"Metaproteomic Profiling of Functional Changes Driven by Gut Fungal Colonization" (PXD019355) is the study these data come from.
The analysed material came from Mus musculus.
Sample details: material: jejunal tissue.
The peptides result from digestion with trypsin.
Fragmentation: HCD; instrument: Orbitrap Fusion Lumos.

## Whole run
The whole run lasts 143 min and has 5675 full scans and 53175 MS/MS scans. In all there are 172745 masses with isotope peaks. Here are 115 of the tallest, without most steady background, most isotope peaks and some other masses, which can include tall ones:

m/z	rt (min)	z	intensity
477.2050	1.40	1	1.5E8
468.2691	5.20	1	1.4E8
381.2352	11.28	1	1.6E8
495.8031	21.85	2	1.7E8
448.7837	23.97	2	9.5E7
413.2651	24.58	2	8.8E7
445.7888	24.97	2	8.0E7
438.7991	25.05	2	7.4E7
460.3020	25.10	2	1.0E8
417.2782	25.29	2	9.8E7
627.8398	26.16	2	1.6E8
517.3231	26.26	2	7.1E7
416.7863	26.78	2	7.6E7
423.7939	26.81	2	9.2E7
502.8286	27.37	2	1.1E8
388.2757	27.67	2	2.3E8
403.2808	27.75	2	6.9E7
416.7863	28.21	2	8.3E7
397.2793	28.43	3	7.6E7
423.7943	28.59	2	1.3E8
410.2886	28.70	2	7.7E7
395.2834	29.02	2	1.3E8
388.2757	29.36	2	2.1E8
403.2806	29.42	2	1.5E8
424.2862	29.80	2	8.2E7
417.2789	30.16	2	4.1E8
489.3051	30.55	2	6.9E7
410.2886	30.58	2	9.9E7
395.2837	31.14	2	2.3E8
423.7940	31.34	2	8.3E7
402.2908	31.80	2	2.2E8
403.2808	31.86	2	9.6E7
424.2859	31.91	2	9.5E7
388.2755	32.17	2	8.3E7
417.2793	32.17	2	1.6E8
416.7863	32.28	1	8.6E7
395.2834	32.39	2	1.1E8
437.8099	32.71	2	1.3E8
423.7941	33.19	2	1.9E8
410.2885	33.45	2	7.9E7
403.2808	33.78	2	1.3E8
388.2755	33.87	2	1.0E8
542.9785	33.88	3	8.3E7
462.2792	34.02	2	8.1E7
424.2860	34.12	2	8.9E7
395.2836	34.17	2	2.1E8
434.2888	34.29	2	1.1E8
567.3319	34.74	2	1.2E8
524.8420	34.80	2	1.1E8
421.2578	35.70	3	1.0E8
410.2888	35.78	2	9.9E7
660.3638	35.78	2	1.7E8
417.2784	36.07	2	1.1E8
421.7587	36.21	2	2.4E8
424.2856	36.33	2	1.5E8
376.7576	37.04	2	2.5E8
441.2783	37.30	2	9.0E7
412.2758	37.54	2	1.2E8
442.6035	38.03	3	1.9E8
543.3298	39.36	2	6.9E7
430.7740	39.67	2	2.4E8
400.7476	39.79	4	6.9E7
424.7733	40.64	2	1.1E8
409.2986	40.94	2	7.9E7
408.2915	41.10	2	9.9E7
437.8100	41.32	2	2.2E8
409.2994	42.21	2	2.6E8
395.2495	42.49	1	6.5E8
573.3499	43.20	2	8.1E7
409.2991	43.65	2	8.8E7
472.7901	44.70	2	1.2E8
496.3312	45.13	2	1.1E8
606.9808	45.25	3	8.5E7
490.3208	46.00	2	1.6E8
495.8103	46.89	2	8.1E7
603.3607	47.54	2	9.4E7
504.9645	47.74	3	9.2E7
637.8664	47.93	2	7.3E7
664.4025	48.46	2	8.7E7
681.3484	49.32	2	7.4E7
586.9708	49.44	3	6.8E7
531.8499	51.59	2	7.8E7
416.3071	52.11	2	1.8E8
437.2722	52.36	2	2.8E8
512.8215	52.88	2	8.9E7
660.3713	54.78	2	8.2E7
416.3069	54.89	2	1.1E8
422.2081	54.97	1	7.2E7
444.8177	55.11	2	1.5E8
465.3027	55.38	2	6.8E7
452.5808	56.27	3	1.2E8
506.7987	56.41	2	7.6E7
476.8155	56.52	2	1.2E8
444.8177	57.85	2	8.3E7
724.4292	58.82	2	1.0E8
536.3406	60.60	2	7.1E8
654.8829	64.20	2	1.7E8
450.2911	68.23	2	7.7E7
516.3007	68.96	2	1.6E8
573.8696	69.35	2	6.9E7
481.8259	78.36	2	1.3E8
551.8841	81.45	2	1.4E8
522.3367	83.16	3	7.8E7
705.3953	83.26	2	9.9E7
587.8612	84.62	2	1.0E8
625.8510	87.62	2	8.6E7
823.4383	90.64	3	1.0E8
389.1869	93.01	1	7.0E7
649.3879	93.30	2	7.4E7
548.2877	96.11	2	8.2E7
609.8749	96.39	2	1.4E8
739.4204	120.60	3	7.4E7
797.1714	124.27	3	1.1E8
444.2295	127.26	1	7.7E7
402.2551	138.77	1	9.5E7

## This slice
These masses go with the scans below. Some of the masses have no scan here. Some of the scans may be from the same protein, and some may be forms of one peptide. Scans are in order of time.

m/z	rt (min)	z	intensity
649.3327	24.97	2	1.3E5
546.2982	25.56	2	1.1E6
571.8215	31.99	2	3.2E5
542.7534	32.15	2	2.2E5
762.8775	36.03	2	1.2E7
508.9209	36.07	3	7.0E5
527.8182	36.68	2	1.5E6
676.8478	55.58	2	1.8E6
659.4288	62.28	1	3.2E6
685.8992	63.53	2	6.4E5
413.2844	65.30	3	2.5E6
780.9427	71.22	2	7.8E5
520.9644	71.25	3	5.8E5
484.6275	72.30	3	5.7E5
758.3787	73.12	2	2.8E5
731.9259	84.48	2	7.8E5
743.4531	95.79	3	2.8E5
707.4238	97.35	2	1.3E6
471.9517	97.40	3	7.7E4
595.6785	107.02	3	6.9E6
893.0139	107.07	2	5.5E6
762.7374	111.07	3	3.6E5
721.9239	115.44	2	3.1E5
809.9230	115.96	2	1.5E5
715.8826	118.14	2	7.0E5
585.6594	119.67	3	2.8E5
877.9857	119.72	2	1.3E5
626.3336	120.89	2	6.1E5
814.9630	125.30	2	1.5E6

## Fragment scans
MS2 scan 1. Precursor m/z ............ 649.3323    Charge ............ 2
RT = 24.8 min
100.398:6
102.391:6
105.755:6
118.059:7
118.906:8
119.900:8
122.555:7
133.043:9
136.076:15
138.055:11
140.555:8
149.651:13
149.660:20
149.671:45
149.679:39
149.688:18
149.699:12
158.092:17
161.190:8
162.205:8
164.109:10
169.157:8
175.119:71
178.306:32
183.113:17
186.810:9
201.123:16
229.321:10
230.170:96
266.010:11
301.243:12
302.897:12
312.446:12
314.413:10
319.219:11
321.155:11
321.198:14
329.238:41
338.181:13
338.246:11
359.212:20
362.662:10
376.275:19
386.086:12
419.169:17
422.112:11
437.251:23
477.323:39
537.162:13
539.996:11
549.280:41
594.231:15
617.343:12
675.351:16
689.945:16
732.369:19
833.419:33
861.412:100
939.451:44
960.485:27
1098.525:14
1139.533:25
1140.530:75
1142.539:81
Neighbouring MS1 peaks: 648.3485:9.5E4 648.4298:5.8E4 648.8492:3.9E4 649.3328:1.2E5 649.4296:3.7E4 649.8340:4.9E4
Matches:
  (+229.16)-ETNTGEVYR, 0.99
Source protein: Small nuclear ribonucleoprotein Sm D3 (Snrpd3, P62320)
Assigned peaks: imm(Y) at 136.076 | y1-NH3 at 158.092 | y1 at 175.119 | tag ion at 230.170 | y2-NH3 at 321.155 | y2 at 338.181 | b1 at 359.212 | y3 at 437.251 | b4 at 675.351 | b5 at 732.369 | a6 at 833.419 | b6 at 861.412 | y8 at 939.451 | b7 at 960.485

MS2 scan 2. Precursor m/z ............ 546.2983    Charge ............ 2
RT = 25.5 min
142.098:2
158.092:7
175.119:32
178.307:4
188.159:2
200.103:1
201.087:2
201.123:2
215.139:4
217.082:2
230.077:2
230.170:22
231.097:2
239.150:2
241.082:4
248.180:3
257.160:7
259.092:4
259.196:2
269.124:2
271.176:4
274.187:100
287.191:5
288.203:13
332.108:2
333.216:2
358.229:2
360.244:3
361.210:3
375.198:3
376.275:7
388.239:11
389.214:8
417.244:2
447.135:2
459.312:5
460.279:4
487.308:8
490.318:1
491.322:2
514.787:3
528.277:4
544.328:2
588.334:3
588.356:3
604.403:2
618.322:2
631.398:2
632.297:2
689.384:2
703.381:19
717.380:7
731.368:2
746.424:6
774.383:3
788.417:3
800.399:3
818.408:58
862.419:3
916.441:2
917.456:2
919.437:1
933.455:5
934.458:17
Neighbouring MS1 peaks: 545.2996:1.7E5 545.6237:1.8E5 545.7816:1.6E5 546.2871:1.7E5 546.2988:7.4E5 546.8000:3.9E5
Matches:
  (+229.16)-GTVTDDVR, 0.99
Source protein: Large ribosomal subunit protein eL18 (Rpl18, P35980)
Assigned peaks: y1-NH3 at 158.092 | y1 at 175.119 | TV internal at 201.123 | TD internal at 217.082 | tag ion at 230.170 | y2-NH3 at 257.160 | a1 at 259.196 | y2 at 274.187 | b1 at 287.191 | TDD internal at 332.108 | a2 at 360.244 | b2 at 388.239 | y3 at 389.214 | a3 at 459.312 | b3 at 487.308 | b4 at 588.356 | b5 at 703.381 | b6-H2O at 800.399 | b6 at 818.408

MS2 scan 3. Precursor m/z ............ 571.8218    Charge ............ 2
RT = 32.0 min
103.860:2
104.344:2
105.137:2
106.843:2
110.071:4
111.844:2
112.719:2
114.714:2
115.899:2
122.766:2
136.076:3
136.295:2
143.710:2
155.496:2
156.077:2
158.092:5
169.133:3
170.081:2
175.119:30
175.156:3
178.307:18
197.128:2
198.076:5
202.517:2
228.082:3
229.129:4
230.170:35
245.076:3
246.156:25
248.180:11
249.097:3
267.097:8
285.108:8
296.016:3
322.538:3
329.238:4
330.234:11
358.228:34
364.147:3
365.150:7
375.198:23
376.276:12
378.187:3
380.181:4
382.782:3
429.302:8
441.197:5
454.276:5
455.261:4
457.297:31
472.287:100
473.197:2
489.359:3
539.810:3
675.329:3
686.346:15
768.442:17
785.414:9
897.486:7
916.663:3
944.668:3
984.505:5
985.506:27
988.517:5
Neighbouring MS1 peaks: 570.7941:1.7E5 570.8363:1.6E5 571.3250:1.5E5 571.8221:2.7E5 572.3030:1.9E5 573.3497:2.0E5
Matches:
  (+229.16)-QVPVDEAR, 0.95
Source protein: Ras-related protein Ral-B (Ralb, Q9JIW9)
Assigned peaks: y1-NH3 at 158.092 | y1 at 175.119 | y2-NH3 at 229.129 | tag ion at 230.170 | y2 at 246.156 | a1 at 330.234 | b1 at 358.228 | y3 at 375.198 | a2 at 429.302 | PVDE internal at 441.197 | b2 at 457.297 | y4-NH3 at 473.197 | y6 at 686.346 | b5 at 768.442 | y7 at 785.414 | b6 at 897.486

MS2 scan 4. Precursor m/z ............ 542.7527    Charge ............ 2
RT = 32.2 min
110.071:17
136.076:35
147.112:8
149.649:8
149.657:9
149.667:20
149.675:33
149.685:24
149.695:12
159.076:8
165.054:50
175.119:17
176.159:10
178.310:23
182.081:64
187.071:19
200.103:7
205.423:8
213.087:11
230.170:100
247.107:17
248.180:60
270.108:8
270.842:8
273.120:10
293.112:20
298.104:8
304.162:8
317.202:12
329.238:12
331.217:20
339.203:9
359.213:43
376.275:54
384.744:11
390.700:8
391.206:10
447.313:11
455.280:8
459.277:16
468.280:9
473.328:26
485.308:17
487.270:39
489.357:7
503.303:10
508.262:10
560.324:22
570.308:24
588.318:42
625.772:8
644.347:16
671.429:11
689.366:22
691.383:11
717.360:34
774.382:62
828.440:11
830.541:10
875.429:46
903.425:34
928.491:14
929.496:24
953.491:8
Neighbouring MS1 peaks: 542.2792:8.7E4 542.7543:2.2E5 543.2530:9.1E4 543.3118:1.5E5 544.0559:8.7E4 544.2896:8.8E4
Matches:
  (+229.16)-EQTEGEY, 0.98
Source protein: Isocitrate dehydrogenase [NAD] subunit, mitochondrial (Idh3b, Q91VA7)
Assigned peaks: imm(Y) at 136.076 | y1 at 182.081 | tag ion at 230.170 | y2-H2O at 293.112 | a1 at 331.217 | b1 at 359.213 | a2 at 459.277 | b2 at 487.270 | a3 at 560.324 | b3-H2O at 570.308 | b3 at 588.318 | a4 at 689.366 | b4 at 717.360 | b5 at 774.382 | a6 at 875.429 | b6 at 903.425

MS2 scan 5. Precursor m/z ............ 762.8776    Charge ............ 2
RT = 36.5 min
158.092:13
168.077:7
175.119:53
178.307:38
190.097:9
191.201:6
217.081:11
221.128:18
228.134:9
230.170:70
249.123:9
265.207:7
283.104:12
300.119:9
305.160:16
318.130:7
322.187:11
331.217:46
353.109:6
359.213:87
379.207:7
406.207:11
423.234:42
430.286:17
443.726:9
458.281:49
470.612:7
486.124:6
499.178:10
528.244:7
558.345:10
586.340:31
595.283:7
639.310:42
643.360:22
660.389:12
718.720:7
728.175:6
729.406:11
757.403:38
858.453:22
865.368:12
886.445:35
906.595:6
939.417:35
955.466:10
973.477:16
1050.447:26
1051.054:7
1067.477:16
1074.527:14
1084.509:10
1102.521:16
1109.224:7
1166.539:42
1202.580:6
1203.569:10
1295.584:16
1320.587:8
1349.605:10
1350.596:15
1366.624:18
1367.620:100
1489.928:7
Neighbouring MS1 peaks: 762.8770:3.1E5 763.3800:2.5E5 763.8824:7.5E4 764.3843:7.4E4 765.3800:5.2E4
Matches:
  (+229.16)-EVQGNESETFR, 0.99
Source protein: Villin-1 (Vil1, Q62468)
Assigned peaks: y1-NH3 at 158.092 | y1 at 175.119 | ES internal at 217.081 | TF-CO internal at 221.128 | VQ internal at 228.134 | tag ion at 230.170 | TF internal at 249.123 | SET-H2O internal at 300.119 | y2-NH3 at 305.160 | SET internal at 318.130 | y2 at 322.187 | a1 at 331.217 | b1 at 359.213 | y3-NH3 at 406.207 | y3 at 423.234 | a2 at 430.286 | b2 at 458.281 | a3 at 558.345 | b3 at 586.340 | y5 at 639.310 | b4 at 643.360 | a5 at 729.406 | b5 at 757.403 | a6 at 858.453 | y7-NH3 at 865.368 | b6 at 886.445 | y8 at 939.417 | b7-H2O at 955.466 | b7 at 973.477 | y9-NH3 at 1050.447 | y9 at 1067.477 | a8 at 1074.527 | b8-H2O at 1084.509 | b8 at 1102.521 | y10 at 1166.539 | b9 at 1203.569

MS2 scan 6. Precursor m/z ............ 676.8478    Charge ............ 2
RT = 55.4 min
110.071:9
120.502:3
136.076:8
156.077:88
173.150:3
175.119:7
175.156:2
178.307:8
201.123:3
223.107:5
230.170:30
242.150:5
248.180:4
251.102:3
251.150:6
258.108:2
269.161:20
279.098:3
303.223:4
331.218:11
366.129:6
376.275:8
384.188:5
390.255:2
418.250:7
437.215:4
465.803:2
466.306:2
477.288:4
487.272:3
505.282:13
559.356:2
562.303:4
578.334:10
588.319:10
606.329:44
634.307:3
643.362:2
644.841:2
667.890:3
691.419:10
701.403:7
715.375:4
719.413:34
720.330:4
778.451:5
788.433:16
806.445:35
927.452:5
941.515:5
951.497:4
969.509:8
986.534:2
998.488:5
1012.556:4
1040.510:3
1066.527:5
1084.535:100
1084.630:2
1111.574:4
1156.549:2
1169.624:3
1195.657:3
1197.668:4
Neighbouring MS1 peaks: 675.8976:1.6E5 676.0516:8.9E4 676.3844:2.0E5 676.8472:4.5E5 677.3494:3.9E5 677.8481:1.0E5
Matches:
  (+229.16)-TSSTLSYDIH, 0.99
Source protein: Villin-1 (Vil1, Q62468)
Assigned peaks: imm(H) at 110.071 | imm(Y) at 136.076 | y1 at 156.077 | LS internal at 201.123 | SY-CO internal at 223.107 | tag ion at 230.170 | SY internal at 251.102 | y2-H2O at 251.150 | y2 at 269.161 | YD internal at 279.098 | a1 at 303.223 | b1 at 331.218 | SYD internal at 366.129 | y3 at 384.188 | a2 at 390.255 | b2 at 418.250 | a3 at 477.288 | b3-H2O at 487.272 | b3 at 505.282 | a4 at 578.334 | b4-H2O at 588.319 | b4 at 606.329 | a5 at 691.419 | b5-H2O at 701.403 | b5 at 719.413 | a6 at 778.451 | b6-H2O at 788.433 | b6 at 806.445 | a7 at 941.515 | b7-H2O at 951.497 | b7 at 969.509 | b8-H2O at 1066.527 | b8 at 1084.535

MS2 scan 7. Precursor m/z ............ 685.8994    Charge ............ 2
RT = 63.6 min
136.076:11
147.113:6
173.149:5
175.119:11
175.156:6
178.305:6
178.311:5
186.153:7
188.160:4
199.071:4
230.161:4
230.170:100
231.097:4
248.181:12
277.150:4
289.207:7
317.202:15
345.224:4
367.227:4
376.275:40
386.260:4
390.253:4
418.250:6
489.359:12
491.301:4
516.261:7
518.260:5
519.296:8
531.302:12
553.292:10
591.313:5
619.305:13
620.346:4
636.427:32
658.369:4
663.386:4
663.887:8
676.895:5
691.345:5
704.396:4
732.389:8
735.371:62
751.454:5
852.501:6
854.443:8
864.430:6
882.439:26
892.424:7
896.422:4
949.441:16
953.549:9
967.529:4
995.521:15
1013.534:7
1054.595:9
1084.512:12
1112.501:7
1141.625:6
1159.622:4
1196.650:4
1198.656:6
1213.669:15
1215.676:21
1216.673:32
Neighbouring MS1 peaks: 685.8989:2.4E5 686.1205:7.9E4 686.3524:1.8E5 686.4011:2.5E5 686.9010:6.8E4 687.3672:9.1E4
Matches:
  (+229.16)-STTTDFIK(+229.16), 0.99
Source protein: Isocitrate dehydrogenase [NAD] subunit, mitochondrial (Idh3b, Q91VA7)
Assigned peaks: tag ion at 230.170 | a1 at 289.207 | b1 at 317.202 | y4-H2O²⁺ at 367.227 | y1 at 376.275 | a2 at 390.253 | b2 at 418.250 | y2 at 489.359 | a3 at 491.301 | b3 at 519.296 | b4 at 620.346 | y3 at 636.427 | precursor-H2O²⁺ at 676.895 | b5 at 735.371 | y4 at 751.454 | y5 at 852.501 | a6 at 854.443 | b6-H2O at 864.430 | b6 at 882.439 | y6 at 953.549 | a7 at 967.529 | b7 at 995.521 | y7 at 1054.595

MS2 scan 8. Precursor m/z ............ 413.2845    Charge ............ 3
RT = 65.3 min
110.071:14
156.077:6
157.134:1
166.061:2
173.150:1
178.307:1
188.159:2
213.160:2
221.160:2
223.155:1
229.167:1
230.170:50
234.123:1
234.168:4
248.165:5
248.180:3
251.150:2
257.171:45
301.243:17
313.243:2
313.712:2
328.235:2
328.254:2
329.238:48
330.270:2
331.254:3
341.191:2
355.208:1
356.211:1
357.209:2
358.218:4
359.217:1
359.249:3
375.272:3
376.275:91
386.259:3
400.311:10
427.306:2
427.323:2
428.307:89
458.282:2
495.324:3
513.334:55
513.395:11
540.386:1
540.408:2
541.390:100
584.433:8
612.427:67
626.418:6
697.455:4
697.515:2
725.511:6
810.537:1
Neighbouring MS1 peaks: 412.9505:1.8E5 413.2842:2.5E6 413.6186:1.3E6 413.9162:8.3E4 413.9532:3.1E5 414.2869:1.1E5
Matches:
  (+229.16)-VVLAIHK(+229.16), 0.99
Source protein: Villin-1 (Vil1, Q62468)
Assigned peaks: imm(H) at 110.071 | VL internal at 213.160 | IH-CO internal at 223.155 | tag ion at 230.170 | IH internal at 251.150 | y2²⁺ at 257.171 | a1 at 301.243 | y3²⁺ at 313.712 | b1 at 329.238 | y1-NH3 at 359.249 | y1 at 376.275 | a2 at 400.311 | b2 at 428.307 | y2-H2O at 495.324 | y2 at 513.334 | a3 at 513.395 | b3 at 541.390 | a4 at 584.433 | b4 at 612.427 | y3 at 626.418 | y4 at 697.455 | a5 at 697.515 | b5 at 725.511 | y5 at 810.537

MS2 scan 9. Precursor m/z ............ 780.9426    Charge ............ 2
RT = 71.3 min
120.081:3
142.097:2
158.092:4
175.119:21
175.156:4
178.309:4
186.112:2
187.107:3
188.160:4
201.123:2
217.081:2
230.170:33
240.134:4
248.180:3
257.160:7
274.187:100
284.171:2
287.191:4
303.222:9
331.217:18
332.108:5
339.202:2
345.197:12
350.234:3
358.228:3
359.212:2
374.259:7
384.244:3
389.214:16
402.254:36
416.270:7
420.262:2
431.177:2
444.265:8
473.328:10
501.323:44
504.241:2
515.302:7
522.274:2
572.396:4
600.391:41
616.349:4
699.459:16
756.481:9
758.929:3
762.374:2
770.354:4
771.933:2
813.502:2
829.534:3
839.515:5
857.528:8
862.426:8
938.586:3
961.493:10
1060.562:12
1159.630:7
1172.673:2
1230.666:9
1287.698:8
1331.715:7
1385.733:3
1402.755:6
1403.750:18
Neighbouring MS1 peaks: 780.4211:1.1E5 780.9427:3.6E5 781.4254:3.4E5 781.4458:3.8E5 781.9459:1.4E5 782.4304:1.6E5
Relative to scan 2, this peptide measures about 469.29 Da heavier. Recurring here: that scan's y1, y2 and y3. Shifted by that mass: scan 2's b1 to 756.481 (b6 here), b2 to 857.528 (b7 here), b5 to 1172.673 (b10 here), b6 to 1287.698 (b11 here).
Matches:
  (+229.16)-TAVVVGTVTDDVR, 0.99
Source protein: Large ribosomal subunit protein eL18 (Rpl18, P35980)
Assigned peaks: y1-NH3 at 158.092 | y1 at 175.119 | TV internal at 201.123 | TD internal at 217.081 | tag ion at 230.170 | y2-NH3 at 257.160 | y2 at 274.187 | a1 at 303.222 | b1 at 331.217 | TDD internal at 332.108 | a2 at 374.259 | b2-H2O at 384.244 | y3 at 389.214 | b2 at 402.254 | VTDD internal at 431.177 | a3 at 473.328 | b3 at 501.323 | y4 at 504.241 | y10-NH3²⁺ at 522.274 | a4 at 572.396 | b4 at 600.391 | b5 at 699.459 | b6 at 756.481 | precursor-H2O²⁺ at 771.933 | a7 at 829.534 | b7-H2O at 839.515 | b7 at 857.528 | y8 at 862.426 | b8-H2O at 938.586 | y9 at 961.493 | y10 at 1060.562 | y11 at 1159.630 | b10 at 1172.673 | y12 at 1230.666 | b11 at 1287.698

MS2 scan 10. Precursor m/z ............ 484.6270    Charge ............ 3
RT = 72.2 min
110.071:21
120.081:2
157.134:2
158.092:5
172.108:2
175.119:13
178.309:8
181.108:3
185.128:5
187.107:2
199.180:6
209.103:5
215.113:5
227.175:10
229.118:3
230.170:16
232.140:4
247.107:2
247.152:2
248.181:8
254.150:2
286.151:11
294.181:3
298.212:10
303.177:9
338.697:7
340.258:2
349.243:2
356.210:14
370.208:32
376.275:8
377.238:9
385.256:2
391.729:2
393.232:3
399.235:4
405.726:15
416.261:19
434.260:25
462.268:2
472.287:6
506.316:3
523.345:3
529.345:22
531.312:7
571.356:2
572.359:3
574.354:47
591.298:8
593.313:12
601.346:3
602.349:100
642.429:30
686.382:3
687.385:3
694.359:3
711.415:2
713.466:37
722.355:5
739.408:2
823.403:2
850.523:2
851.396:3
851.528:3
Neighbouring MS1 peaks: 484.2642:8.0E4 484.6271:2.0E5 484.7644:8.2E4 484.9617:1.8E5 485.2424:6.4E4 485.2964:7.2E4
Matches:
  (+229.16)-FGPAHALIIAGR, 0.99
Source protein: Solute carrier family 2, facilitated glucose transporter member 2 (Slc2a2, P14246)
Assigned peaks: imm(H) at 110.071 | imm(F) at 120.081 | AL-CO internal at 157.134 | y1-NH3 at 158.092 | y1 at 175.119 | AH-CO internal at 181.108 | AL internal at 185.128 | LI-CO internal at 199.180 | AH internal at 209.103 | y2-NH3 at 215.113 | LI internal at 227.175 | tag ion at 230.170 | y2 at 232.140 | y3-NH3 at 286.151 | ALI internal at 298.212 | y3 at 303.177 | LII internal at 340.258 | a1 at 349.243 | b5²⁺ at 370.208 | b1 at 377.238 | y4-NH3 at 399.235 | b6²⁺ at 405.726 | y4 at 416.261 | b2 at 434.260 | b7²⁺ at 462.268 | y5 at 529.345 | b3 at 531.312 | a4 at 574.354 | b4 at 602.349 | y6 at 642.429 | a5 at 711.415 | y7 at 713.466 | b5 at 739.408 | y8 at 850.523

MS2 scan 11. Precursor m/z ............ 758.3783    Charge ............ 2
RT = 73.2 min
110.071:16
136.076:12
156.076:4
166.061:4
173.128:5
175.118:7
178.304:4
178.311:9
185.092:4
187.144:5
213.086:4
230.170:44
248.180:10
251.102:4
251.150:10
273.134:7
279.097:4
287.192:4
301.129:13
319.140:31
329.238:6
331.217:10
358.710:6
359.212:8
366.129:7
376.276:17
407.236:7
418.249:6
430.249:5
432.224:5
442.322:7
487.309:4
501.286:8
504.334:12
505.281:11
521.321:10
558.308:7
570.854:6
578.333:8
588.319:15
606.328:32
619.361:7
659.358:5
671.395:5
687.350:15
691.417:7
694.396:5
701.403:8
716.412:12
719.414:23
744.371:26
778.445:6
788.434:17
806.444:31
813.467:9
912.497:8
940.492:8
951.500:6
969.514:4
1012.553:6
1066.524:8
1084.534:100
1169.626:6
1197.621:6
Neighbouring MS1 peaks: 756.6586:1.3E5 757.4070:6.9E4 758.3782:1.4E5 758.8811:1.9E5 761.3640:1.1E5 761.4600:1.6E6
Relative to scan 6, the neutral mass is about 163.06 Da heavier. Recurring here: scan 6's b1, b2, b3, b4, b5, b6, b7 and b8. Moved by the same mass: that scan's y1 to 319.140 (y2 here), y2 to 432.224 (y3 here).
Matches:
  (+229.16)-TSSTLSYDIHY, 0.99
Source protein: Villin-1 (Vil1, Q62468)
Assigned peaks: imm(H) at 110.071 | imm(Y) at 136.076 | tag ion at 230.170 | SY internal at 251.102 | IH internal at 251.150 | YD internal at 279.097 | y2-H2O at 301.129 | y2 at 319.140 | b1 at 331.217 | SYD internal at 366.129 | b2 at 418.249 | y3 at 432.224 | b3 at 505.281 | a4 at 578.333 | b4-H2O at 588.319 | b4 at 606.328 | a5 at 691.417 | b5-H2O at 701.403 | b5 at 719.414 | a6 at 778.445 | b6-H2O at 788.434 | b6 at 806.444 | b7-H2O at 951.500 | b7 at 969.514 | b8-H2O at 1066.524 | b8 at 1084.534 | a9 at 1169.626 | b9 at 1197.621

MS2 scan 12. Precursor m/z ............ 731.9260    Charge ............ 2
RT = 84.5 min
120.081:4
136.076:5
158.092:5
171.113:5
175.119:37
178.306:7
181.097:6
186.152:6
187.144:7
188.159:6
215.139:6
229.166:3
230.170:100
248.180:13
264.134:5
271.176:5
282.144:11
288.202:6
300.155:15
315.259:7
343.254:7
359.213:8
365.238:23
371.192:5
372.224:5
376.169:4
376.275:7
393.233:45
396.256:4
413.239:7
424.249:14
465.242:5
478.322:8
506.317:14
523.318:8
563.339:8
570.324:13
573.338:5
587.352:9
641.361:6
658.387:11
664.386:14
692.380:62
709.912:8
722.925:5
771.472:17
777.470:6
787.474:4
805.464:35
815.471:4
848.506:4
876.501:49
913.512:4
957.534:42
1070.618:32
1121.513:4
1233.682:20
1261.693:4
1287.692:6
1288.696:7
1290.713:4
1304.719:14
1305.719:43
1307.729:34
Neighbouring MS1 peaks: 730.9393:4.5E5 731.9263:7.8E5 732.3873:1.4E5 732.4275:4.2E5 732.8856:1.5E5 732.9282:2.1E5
Matches:
  (+229.16)-YIGEIAPTTLR, 0.99
Source protein: Solute carrier family 2, facilitated glucose transporter member 2 (Slc2a2, P14246)
Assigned peaks: imm(Y) at 136.076 | y1-NH3 at 158.092 | IG internal at 171.113 | y1 at 175.119 | TL-CO internal at 187.144 | TL internal at 215.139 | tag ion at 230.170 | y2-NH3 at 271.176 | IGE-H2O internal at 282.144 | y2 at 288.202 | IGE internal at 300.155 | a1 at 365.238 | GEIA internal at 371.192 | y3-NH3 at 372.224 | b1 at 393.233 | IGEI internal at 413.239 | a2 at 478.322 | b2 at 506.317 | b3 at 563.339 | y5-NH3 at 570.324 | y5 at 587.352 | y6-NH3 at 641.361 | y6 at 658.387 | a4 at 664.386 | b4 at 692.380 | precursor-H2O²⁺ at 722.925 | y7 at 771.472 | a5 at 777.470 | b5 at 805.464 | a6 at 848.506 | b6 at 876.501 | y9 at 957.534 | y10 at 1070.618

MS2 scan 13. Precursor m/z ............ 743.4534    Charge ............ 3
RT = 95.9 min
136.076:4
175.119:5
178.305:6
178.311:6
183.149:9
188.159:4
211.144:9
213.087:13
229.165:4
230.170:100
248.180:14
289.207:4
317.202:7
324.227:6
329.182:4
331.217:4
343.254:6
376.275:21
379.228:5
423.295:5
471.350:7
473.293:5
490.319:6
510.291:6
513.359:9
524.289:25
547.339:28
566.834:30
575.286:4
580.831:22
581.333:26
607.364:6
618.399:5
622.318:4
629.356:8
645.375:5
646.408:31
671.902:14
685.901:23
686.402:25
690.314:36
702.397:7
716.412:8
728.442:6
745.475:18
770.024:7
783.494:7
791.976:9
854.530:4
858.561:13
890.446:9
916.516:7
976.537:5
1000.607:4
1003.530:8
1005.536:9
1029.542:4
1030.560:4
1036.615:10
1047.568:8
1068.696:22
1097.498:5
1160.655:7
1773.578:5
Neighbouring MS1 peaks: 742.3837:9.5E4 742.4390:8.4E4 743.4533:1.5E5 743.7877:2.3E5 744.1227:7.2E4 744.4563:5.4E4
Matches:
  (+229.16)-SEEDK(+229.16)IPLLVVGNK(+229.16), 0.99
Source protein: Ras-related protein Ral-B (Ralb, Q9JIW9)
Assigned peaks: IP-CO internal at 183.149 | IP internal at 211.144 | tag ion at 230.170 | a1 at 289.207 | b1 at 317.202 | IPL internal at 324.227 | y1 at 376.275 | PLLV internal at 423.295 | K(+229.16)I internal at 471.350 | y2-NH3 at 473.293 | y2 at 490.319 | b5²⁺ at 524.289 | y3 at 547.339 | b3 at 575.286 | b6²⁺ at 580.831 | b6²⁺ iso1 at 581.333 | b7²⁺ at 629.356 | y4 at 646.408 | b8²⁺ at 685.901 | b8²⁺ iso1 at 686.402 | b4 at 690.314 | y5 at 745.475 | y10²⁺ at 770.024 | b10²⁺ at 791.976 | y6 at 858.561 | b5 at 1047.568 | y8 at 1068.696 | b6 at 1160.655

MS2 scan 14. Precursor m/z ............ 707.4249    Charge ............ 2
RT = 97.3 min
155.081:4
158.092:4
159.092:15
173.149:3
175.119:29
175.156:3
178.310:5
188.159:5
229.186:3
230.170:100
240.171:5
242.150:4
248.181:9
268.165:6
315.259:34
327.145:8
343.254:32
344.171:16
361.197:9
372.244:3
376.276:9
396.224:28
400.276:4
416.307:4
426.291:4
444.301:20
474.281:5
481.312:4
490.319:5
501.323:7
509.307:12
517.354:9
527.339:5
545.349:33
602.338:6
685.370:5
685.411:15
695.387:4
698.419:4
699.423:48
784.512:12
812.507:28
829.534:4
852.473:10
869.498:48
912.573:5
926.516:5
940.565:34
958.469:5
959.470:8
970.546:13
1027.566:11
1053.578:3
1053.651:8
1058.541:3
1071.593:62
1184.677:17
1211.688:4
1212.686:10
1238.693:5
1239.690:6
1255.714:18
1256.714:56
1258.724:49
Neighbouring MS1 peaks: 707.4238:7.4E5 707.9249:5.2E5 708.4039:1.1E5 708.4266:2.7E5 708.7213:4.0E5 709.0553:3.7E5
Matches:
  (+229.16)-ITTPGIQIWR, 0.99
Source protein: Villin-1 (Vil1, Q62468)
Assigned peaks: PG internal at 155.081 | y1-NH3 at 158.092 | imm(W) at 159.092 | y1 at 175.119 | tag ion at 230.170 | IQ internal at 242.150 | PGI internal at 268.165 | a1 at 315.259 | b1 at 343.254 | y2-NH3 at 344.171 | y2 at 361.197 | PGIQ internal at 396.224 | a2 at 416.307 | b2-H2O at 426.291 | b2 at 444.301 | y3 at 474.281 | PGIQI internal at 509.307 | a3 at 517.354 | b3-H2O at 527.339 | b3 at 545.349 | y4 at 602.338 | PGIQIW internal at 695.387 | precursor-H2O²⁺ at 698.419 | b5 at 699.423 | a6 at 784.512 | b6 at 812.507 | y7-NH3 at 852.473 | y7 at 869.498 | a7 at 912.573 | b7 at 940.565 | y8 at 970.546 | y9-H2O at 1053.578 | b8 at 1053.651 | y9 at 1071.593

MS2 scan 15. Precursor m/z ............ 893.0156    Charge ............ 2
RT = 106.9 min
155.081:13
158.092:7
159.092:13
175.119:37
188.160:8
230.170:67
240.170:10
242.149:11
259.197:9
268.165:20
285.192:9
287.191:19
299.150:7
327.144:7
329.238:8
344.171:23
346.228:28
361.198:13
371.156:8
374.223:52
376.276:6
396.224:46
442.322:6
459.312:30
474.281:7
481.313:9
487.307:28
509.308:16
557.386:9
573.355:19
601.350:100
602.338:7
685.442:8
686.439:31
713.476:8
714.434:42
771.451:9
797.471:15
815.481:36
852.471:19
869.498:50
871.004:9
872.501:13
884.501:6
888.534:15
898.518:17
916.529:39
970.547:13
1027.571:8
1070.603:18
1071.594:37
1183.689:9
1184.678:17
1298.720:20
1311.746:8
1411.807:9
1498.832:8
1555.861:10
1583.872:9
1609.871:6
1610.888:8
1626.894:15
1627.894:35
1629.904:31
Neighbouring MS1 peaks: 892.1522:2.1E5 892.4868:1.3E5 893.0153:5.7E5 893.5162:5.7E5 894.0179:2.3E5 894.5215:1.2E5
Against scan 14, this peptide measures about 371.18 Da heavier. Recurring here: that scan's y1, y2, y3, y4, y7, y8 and y9. Shifted by that mass: that scan's b1 to 714.434 (b5 here), b2 to 815.481 (b6 here), b3 to 916.529 (b7 here), b5 to 1070.603 (b9 here), b6 to 1183.689 (b10 here).
Matches:
  (+229.16)-GSLNITTPGIQIWR, 0.99
Source protein: Villin-1 (Vil1, Q62468)
Assigned peaks: PG internal at 155.081 | y1-NH3 at 158.092 | imm(W) at 159.092 | y1 at 175.119 | tag ion at 230.170 | IQ internal at 242.149 | a1 at 259.197 | PGI internal at 268.165 | b1 at 287.191 | y2-NH3 at 344.171 | a2 at 346.228 | y2 at 361.198 | b2 at 374.223 | PGIQ internal at 396.224 | a3 at 459.312 | y3 at 474.281 | b3 at 487.307 | PGIQI internal at 509.308 | a4 at 573.355 | b4 at 601.350 | y4 at 602.338 | a5 at 686.439 | b5 at 714.434 | b6-H2O at 797.471 | b6 at 815.481 | y7-NH3 at 852.471 | y7 at 869.498 | precursor-NH3²⁺ at 884.501 | a7 at 888.534 | b7-H2O at 898.518 | b7 at 916.529 | y8 at 970.547 | b9 at 1070.603 | y9 at 1071.594 | b10 at 1183.689 | y10 at 1184.678 | y11 at 1298.720 | b11 at 1311.746 | y12 at 1411.807 | y13 at 1498.832

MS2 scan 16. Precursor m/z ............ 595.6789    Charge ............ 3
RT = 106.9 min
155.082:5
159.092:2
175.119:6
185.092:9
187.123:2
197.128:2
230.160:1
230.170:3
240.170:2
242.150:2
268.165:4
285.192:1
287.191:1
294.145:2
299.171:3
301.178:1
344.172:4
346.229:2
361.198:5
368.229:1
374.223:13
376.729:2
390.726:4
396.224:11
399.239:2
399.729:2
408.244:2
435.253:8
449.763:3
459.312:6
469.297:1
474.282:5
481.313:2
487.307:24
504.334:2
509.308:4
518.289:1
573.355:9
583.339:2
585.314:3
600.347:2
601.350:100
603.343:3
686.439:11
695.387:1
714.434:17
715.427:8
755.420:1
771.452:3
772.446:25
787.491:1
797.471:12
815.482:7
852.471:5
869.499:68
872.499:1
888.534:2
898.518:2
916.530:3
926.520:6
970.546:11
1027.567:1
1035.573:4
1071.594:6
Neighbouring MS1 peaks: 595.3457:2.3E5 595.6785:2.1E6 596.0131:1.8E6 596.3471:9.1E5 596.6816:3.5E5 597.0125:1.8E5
The same neutral mass as scan 15, in a different charge state and at about the same time. Shared peaks include scan 15's b6, b7, y1, y2, y3, y7, y8 and y9.
Matches:
  (+229.16)-GSLNITTPGIQIWR, 0.99
Source protein: Villin-1 (Vil1, Q62468)
Assigned peaks: PG internal at 155.082 | imm(W) at 159.092 | y1 at 175.119 | tag ion at 230.170 | IQ internal at 242.150 | PGI internal at 268.165 | b1 at 287.191 | GIQ internal at 299.171 | y2-NH3 at 344.172 | a2 at 346.229 | y2 at 361.198 | b2 at 374.223 | PGIQ internal at 396.224 | y7²⁺ at 435.253 | a3 at 459.312 | b3-H2O at 469.297 | y3 at 474.282 | b3 at 487.307 | PGIQI internal at 509.308 | a4 at 573.355 | b4-H2O at 583.339 | y4-NH3 at 585.314 | b4 at 601.350 | a5 at 686.439 | PGIQIW internal at 695.387 | b5 at 714.434 | y5 at 715.427 | y6-NH3 at 755.420 | y6 at 772.446 | a6 at 787.491 | b6-H2O at 797.471 | b6 at 815.482 | y7-NH3 at 852.471 | y7 at 869.499 | a7 at 888.534 | b7-H2O at 898.518 | b7 at 916.530 | y8 at 970.546 | y9 at 1071.594

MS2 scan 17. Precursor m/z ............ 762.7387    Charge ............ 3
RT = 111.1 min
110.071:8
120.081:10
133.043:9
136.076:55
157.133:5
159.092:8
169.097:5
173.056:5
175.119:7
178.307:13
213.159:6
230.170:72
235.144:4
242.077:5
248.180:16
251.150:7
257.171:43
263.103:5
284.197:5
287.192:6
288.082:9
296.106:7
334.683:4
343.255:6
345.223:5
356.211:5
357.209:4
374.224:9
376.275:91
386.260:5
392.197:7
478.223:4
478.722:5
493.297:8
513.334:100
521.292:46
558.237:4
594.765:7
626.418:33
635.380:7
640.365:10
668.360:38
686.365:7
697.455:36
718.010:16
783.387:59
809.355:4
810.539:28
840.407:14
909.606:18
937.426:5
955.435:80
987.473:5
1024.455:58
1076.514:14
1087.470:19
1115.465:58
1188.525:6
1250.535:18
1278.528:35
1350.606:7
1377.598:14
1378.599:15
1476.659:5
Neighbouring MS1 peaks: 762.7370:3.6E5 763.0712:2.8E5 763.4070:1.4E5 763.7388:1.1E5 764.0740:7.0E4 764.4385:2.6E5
Against scan 8, the neutral mass is about 1048.36 Da heavier. Shared peaks include that scan's y1, y2, y2²⁺, y3, y4 and y5. Shifted by that mass: that scan's b1 to 1377.598 (b10 here), b2 to 1476.659 (b11 here).
Matches:
  (+229.16)-GSFFDGDC(+57.02)YVVLAIHK(+229.16), 0.99
Source protein: Villin-1 (Vil1, Q62468)
Assigned peaks: imm(H) at 110.071 | imm(F) at 120.081 | imm(C(cam)) at 133.043 | imm(Y) at 136.076 | DG internal at 173.056 | VL internal at 213.159 | tag ion at 230.170 | IH internal at 251.150 | y2²⁺ at 257.171 | FD internal at 263.103 | VLA internal at 284.197 | b1 at 287.192 | DGD internal at 288.082 | b2-H2O at 356.211 | b2 at 374.224 | y1 at 376.275 | a3 at 493.297 | y2 at 513.334 | b3 at 521.292 | y3 at 626.418 | a4 at 640.365 | b4 at 668.360 | y4 at 697.455 | b5 at 783.387 | y5 at 810.539 | b6 at 840.407 | y6 at 909.606 | b7-H2O at 937.426 | b7 at 955.435 | a8 at 1087.470 | b8 at 1115.465 | a9 at 1250.535 | b9 at 1278.528 | b10 at 1377.598 | b10 iso1 at 1378.599 | b11 at 1476.659

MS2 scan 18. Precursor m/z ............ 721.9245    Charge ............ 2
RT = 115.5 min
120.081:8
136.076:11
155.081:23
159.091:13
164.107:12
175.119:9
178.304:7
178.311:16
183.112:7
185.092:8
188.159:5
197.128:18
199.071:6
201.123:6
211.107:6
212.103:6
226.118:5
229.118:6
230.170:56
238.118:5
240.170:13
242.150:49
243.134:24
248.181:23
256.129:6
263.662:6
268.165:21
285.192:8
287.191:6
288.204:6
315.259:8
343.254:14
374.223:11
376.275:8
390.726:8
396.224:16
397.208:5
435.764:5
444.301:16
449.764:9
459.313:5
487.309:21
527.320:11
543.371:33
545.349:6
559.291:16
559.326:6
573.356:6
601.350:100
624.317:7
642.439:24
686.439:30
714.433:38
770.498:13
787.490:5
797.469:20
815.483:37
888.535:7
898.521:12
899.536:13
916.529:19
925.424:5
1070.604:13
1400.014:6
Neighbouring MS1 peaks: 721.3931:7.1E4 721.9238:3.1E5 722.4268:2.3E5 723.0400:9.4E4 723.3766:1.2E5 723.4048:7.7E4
Against scan 16, this peptide measures about 342.18 Da lighter. The peaks in common include that scan's b1, b2, b3, b4, b5, b6 and b7. Shifted by that mass: that scan's y7 to 527.320 (y5 here).
Matches:
  (+229.16)-GSLNITTPGIQI, 0.99
Source protein: Villin-1 (Vil1, Q62468)
Assigned peaks: tag ion at 230.170 | TPG-H2O internal at 238.118 | y2-H2O at 242.150 | y2-NH3 at 243.134 | TPG internal at 256.129 | PGI internal at 268.165 | b1 at 287.191 | b2 at 374.223 | PGIQ internal at 396.224 | a3 at 459.313 | b3 at 487.309 | y5 at 527.320 | a4 at 573.356 | b4 at 601.350 | a5 at 686.439 | b5 at 714.433 | a6 at 787.490 | b6-H2O at 797.469 | b6 at 815.483 | a7 at 888.535 | b7-H2O at 898.521 | b7 at 916.529 | b9 at 1070.604

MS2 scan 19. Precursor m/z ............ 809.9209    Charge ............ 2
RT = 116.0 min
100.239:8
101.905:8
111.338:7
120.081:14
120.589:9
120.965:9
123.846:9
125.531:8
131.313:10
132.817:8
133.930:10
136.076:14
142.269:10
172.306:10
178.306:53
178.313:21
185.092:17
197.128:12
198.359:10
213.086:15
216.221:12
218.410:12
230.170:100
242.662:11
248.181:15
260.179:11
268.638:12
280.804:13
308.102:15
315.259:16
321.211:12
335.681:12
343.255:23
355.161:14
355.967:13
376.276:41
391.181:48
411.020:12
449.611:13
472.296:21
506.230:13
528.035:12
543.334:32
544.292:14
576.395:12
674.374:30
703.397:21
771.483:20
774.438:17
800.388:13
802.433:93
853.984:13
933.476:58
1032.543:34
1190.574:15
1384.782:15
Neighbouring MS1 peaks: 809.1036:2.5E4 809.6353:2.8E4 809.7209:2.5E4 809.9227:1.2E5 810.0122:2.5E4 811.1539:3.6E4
Matches:
  (+229.16)-IEAMQMVPVPSST, 0.99
Source protein: Villin-1 (Vil1, Q62468)
Assigned peaks: tag ion at 230.170 | a1 at 315.259 | b1 at 343.255 | y4 at 391.181 | b2 at 472.296 | b3 at 543.334 | b4 at 674.374 | a5 at 774.438 | b5 at 802.433 | b6 at 933.476 | b7 at 1032.543

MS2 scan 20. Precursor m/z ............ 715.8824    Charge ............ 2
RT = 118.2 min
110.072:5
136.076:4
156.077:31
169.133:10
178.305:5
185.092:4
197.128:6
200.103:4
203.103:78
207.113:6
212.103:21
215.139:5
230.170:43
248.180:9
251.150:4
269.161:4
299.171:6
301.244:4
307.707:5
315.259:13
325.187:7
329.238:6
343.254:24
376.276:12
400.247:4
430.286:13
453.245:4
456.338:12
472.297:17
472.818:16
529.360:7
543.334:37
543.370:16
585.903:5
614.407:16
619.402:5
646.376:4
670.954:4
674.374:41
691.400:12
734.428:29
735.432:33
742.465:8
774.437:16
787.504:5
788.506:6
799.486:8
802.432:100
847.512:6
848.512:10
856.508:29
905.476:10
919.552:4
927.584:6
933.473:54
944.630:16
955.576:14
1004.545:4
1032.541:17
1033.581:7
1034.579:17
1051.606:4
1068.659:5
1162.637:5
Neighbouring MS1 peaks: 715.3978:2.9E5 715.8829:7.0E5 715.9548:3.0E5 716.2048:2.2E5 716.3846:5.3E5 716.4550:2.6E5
Relative to scan 19, the neutral mass is about 188.08 Da lighter. Recurring here: scan 19's b1, b2, b3, b4, b5, b6 and b7. Moved by the same mass: scan 19's y4 to 203.103 (y2 here).
Matches:
  (+229.16)-IEAMQMVPVPS, 0.99
Source protein: Villin-1 (Vil1, Q62468)
Assigned peaks: VP-CO internal at 169.133 | y2-H2O at 185.092 | VP internal at 197.128 | y2 at 203.103 | tag ion at 230.170 | a1 at 315.259 | b1 at 343.254 | b2 at 472.297 | b3 at 543.334 | a4 at 646.376 | b4 at 674.374 | a5 at 774.437 | b5 at 802.432 | a6 at 905.476 | b6 at 933.473 | a7 at 1004.545 | b7 at 1032.541

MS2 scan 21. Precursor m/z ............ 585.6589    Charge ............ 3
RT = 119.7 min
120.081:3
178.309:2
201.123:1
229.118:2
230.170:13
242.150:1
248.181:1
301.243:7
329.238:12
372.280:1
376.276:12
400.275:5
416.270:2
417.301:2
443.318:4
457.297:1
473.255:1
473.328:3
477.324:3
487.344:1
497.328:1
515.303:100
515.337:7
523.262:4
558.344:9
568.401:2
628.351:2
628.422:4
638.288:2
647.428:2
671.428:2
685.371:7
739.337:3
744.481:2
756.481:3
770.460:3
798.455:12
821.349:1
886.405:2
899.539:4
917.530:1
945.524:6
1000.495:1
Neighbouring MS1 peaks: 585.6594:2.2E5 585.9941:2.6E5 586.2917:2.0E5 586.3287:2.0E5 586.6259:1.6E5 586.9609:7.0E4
Matches:
  (+229.16)-VSVIQLFTDANYR, 0.99
Source protein: Solute carrier family 2, facilitated glucose transporter member 2 (Slc2a2, P14246)
Assigned peaks: imm(F) at 120.081 | tag ion at 230.170 | a1 at 301.243 | b1 at 329.238 | b2 at 416.270 | a3 at 487.344 | b3-H2O at 497.328 | b3 at 515.337 | y4 at 523.262 | b4 at 628.422 | y5 at 638.288 | y6 at 739.337 | b5 at 756.481 | y7 at 886.405

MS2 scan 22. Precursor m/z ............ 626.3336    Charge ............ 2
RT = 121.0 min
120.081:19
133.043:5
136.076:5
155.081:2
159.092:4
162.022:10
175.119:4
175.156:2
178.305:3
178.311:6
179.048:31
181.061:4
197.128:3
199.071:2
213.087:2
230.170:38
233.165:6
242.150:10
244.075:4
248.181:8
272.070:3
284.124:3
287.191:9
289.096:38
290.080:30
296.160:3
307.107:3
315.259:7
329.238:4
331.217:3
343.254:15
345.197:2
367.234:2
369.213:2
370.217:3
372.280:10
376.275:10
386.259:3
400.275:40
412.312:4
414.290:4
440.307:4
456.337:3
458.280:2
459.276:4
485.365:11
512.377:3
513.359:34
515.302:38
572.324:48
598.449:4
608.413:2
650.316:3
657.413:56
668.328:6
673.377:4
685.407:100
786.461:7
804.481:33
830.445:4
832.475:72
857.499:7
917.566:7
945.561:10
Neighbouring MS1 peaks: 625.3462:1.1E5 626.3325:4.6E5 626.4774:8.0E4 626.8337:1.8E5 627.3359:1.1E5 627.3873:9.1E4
Matches:
  (+229.16)-LGDGLFLQC(+57.02), 0.99
Source protein: Isocitrate dehydrogenase [NAD] subunit, mitochondrial (Idh3b, Q91VA7) (or a close relative)
Assigned peaks: imm(F) at 120.081 | imm(C(cam)) at 133.043 | y1 at 179.048 | tag ion at 230.170 | LQ internal at 242.150 | y2-H2O at 289.096 | y2-NH3 at 290.080 | y2 at 307.107 | a1 at 315.259 | b1 at 343.254 | a2 at 372.280 | b2 at 400.275 | b3 at 515.302 | b4 at 572.324 | a5 at 657.413 | b5 at 685.407 | a6 at 804.481 | b6 at 832.475 | a7 at 917.566 | b7 at 945.561

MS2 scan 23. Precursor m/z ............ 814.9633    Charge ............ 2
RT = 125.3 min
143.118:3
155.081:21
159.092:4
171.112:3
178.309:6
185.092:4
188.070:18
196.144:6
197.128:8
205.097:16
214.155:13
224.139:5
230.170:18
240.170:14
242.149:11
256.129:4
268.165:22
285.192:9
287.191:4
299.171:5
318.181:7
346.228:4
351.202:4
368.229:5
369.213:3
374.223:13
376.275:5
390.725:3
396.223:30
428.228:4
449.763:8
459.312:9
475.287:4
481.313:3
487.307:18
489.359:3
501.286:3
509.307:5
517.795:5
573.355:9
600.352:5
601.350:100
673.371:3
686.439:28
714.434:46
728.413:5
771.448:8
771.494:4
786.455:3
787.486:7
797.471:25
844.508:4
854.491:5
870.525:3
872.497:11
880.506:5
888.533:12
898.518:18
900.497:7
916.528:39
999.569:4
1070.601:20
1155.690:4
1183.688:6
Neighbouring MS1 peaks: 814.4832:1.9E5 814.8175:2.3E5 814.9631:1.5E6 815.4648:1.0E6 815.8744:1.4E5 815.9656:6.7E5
Relative to scan 16, the neutral mass is about 156.10 Da lighter. Recurring here: scan 16's b1, b2, b3, b4, b5 and b7. Shifted by that mass: that scan's y2 to 205.097 (y1 here), y3 to 318.181 (y2 here).
Matches:
  (+229.16)-GSLNITTPGIQIW, 0.99
Source protein: Villin-1 (Vil1, Q62468)
Assigned peaks: GI-CO internal at 143.118 | PG internal at 155.081 | imm(W) at 159.092 | GI internal at 171.112 | y1 at 205.097 | IQ-CO internal at 214.155 | tag ion at 230.170 | IQ internal at 242.149 | TPG internal at 256.129 | PGI internal at 268.165 | b1 at 287.191 | GIQ internal at 299.171 | y2 at 318.181 | a2 at 346.228 | TPGI internal at 369.213 | b2 at 374.223 | PGIQ internal at 396.223 | y3-H2O at 428.228 | a3 at 459.312 | b3 at 487.307 | PGIQI internal at 509.307 | a4 at 573.355 | b4 at 601.350 | a5 at 686.439 | b5 at 714.434 | b6-H2O at 797.471 | a7 at 888.533 | b7-H2O at 898.518 | b7 at 916.528 | b9 at 1070.601 | a10 at 1155.690 | b10 at 1183.688

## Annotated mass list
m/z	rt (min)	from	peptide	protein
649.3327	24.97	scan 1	(+229.16)-ETNTGEVYR	Snrpd3
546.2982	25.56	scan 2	(+229.16)-GTVTDDVR	Rpl18
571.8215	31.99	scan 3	(+229.16)-QVPVDEAR	Ralb
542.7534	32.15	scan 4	(+229.16)-EQTEGEY	Idh3b
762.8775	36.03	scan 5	(+229.16)-EVQGNESETFR	Vil1
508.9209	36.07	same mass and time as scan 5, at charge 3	(+229.16)-EVQGNESETFR	Vil1
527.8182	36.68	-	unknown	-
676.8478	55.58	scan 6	(+229.16)-TSSTLSYDIH	Vil1
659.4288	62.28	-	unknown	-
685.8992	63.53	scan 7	(+229.16)-STTTDFIK(+229.16)	Idh3b
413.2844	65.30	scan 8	(+229.16)-VVLAIHK(+229.16)	Vil1
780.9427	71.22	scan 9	(+229.16)-TAVVVGTVTDDVR	Rpl18
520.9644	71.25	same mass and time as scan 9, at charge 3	(+229.16)-TAVVVGTVTDDVR	Rpl18
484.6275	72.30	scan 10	(+229.16)-FGPAHALIIAGR	Slc2a2
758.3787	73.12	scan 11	(+229.16)-TSSTLSYDIHY	Vil1
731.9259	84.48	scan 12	(+229.16)-YIGEIAPTTLR	Slc2a2
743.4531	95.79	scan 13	(+229.16)-SEEDK(+229.16)IPLLVVGNK(+229.16)	Ralb
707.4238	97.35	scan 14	(+229.16)-ITTPGIQIWR	Vil1
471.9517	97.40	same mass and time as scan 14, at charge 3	(+229.16)-ITTPGIQIWR	Vil1
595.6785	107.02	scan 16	(+229.16)-GSLNITTPGIQIWR	Vil1
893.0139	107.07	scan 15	(+229.16)-GSLNITTPGIQIWR	Vil1
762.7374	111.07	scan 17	(+229.16)-GSFFDGDC(+57.02)YVVLAIHK(+229.16)	Vil1
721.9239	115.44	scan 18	(+229.16)-GSLNITTPGIQI	Vil1
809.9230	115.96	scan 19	(+229.16)-IEAMQMVPVPSST	Vil1
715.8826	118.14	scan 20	(+229.16)-IEAMQMVPVPS	Vil1
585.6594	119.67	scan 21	(+229.16)-VSVIQLFTDANYR	Slc2a2
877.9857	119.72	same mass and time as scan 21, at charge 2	(+229.16)-VSVIQLFTDANYR	Slc2a2
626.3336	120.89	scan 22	(+229.16)-LGDGLFLQC(+57.02)	Idh3b (or a close relative)
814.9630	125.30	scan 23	(+229.16)-GSLNITTPGIQIW	Vil1

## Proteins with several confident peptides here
- Scans 2 and 9: 2 peptides of Large ribosomal subunit protein eL18 (Rpl18, P35980). These scans cover residues 79-91 of its 188 residues.
- Scans 3 and 13: 2 peptides of Ras-related protein Ral-B (Ralb, Q9JIW9). These scans cover residues 116-129 and 137-144 of its 206 residues.
- Scans 4, 7 and 22: 3 peptides of Isocitrate dehydrogenase [NAD] subunit, mitochondrial (Idh3b, Q91VA7). These scans cover residues 164-170, 223-231 and 366-373 of its 384 residues. 1 of the peptides could also come from a close relative.
- Scans 5, 6, 8, 11, 14, 15, 16, 17, 18, 19, 20 and 23: 11 peptides of Villin-1 (Vil1, Q62468). These scans cover residues 10-36, 38-64 and 98-108 of its 827 residues.
- Scans 10, 12 and 21: 3 peptides of Solute carrier family 2, facilitated glucose transporter member 2 (Slc2a2, P14246). These scans cover residues 146-157, 174-184 and 288-300 of its 523 residues.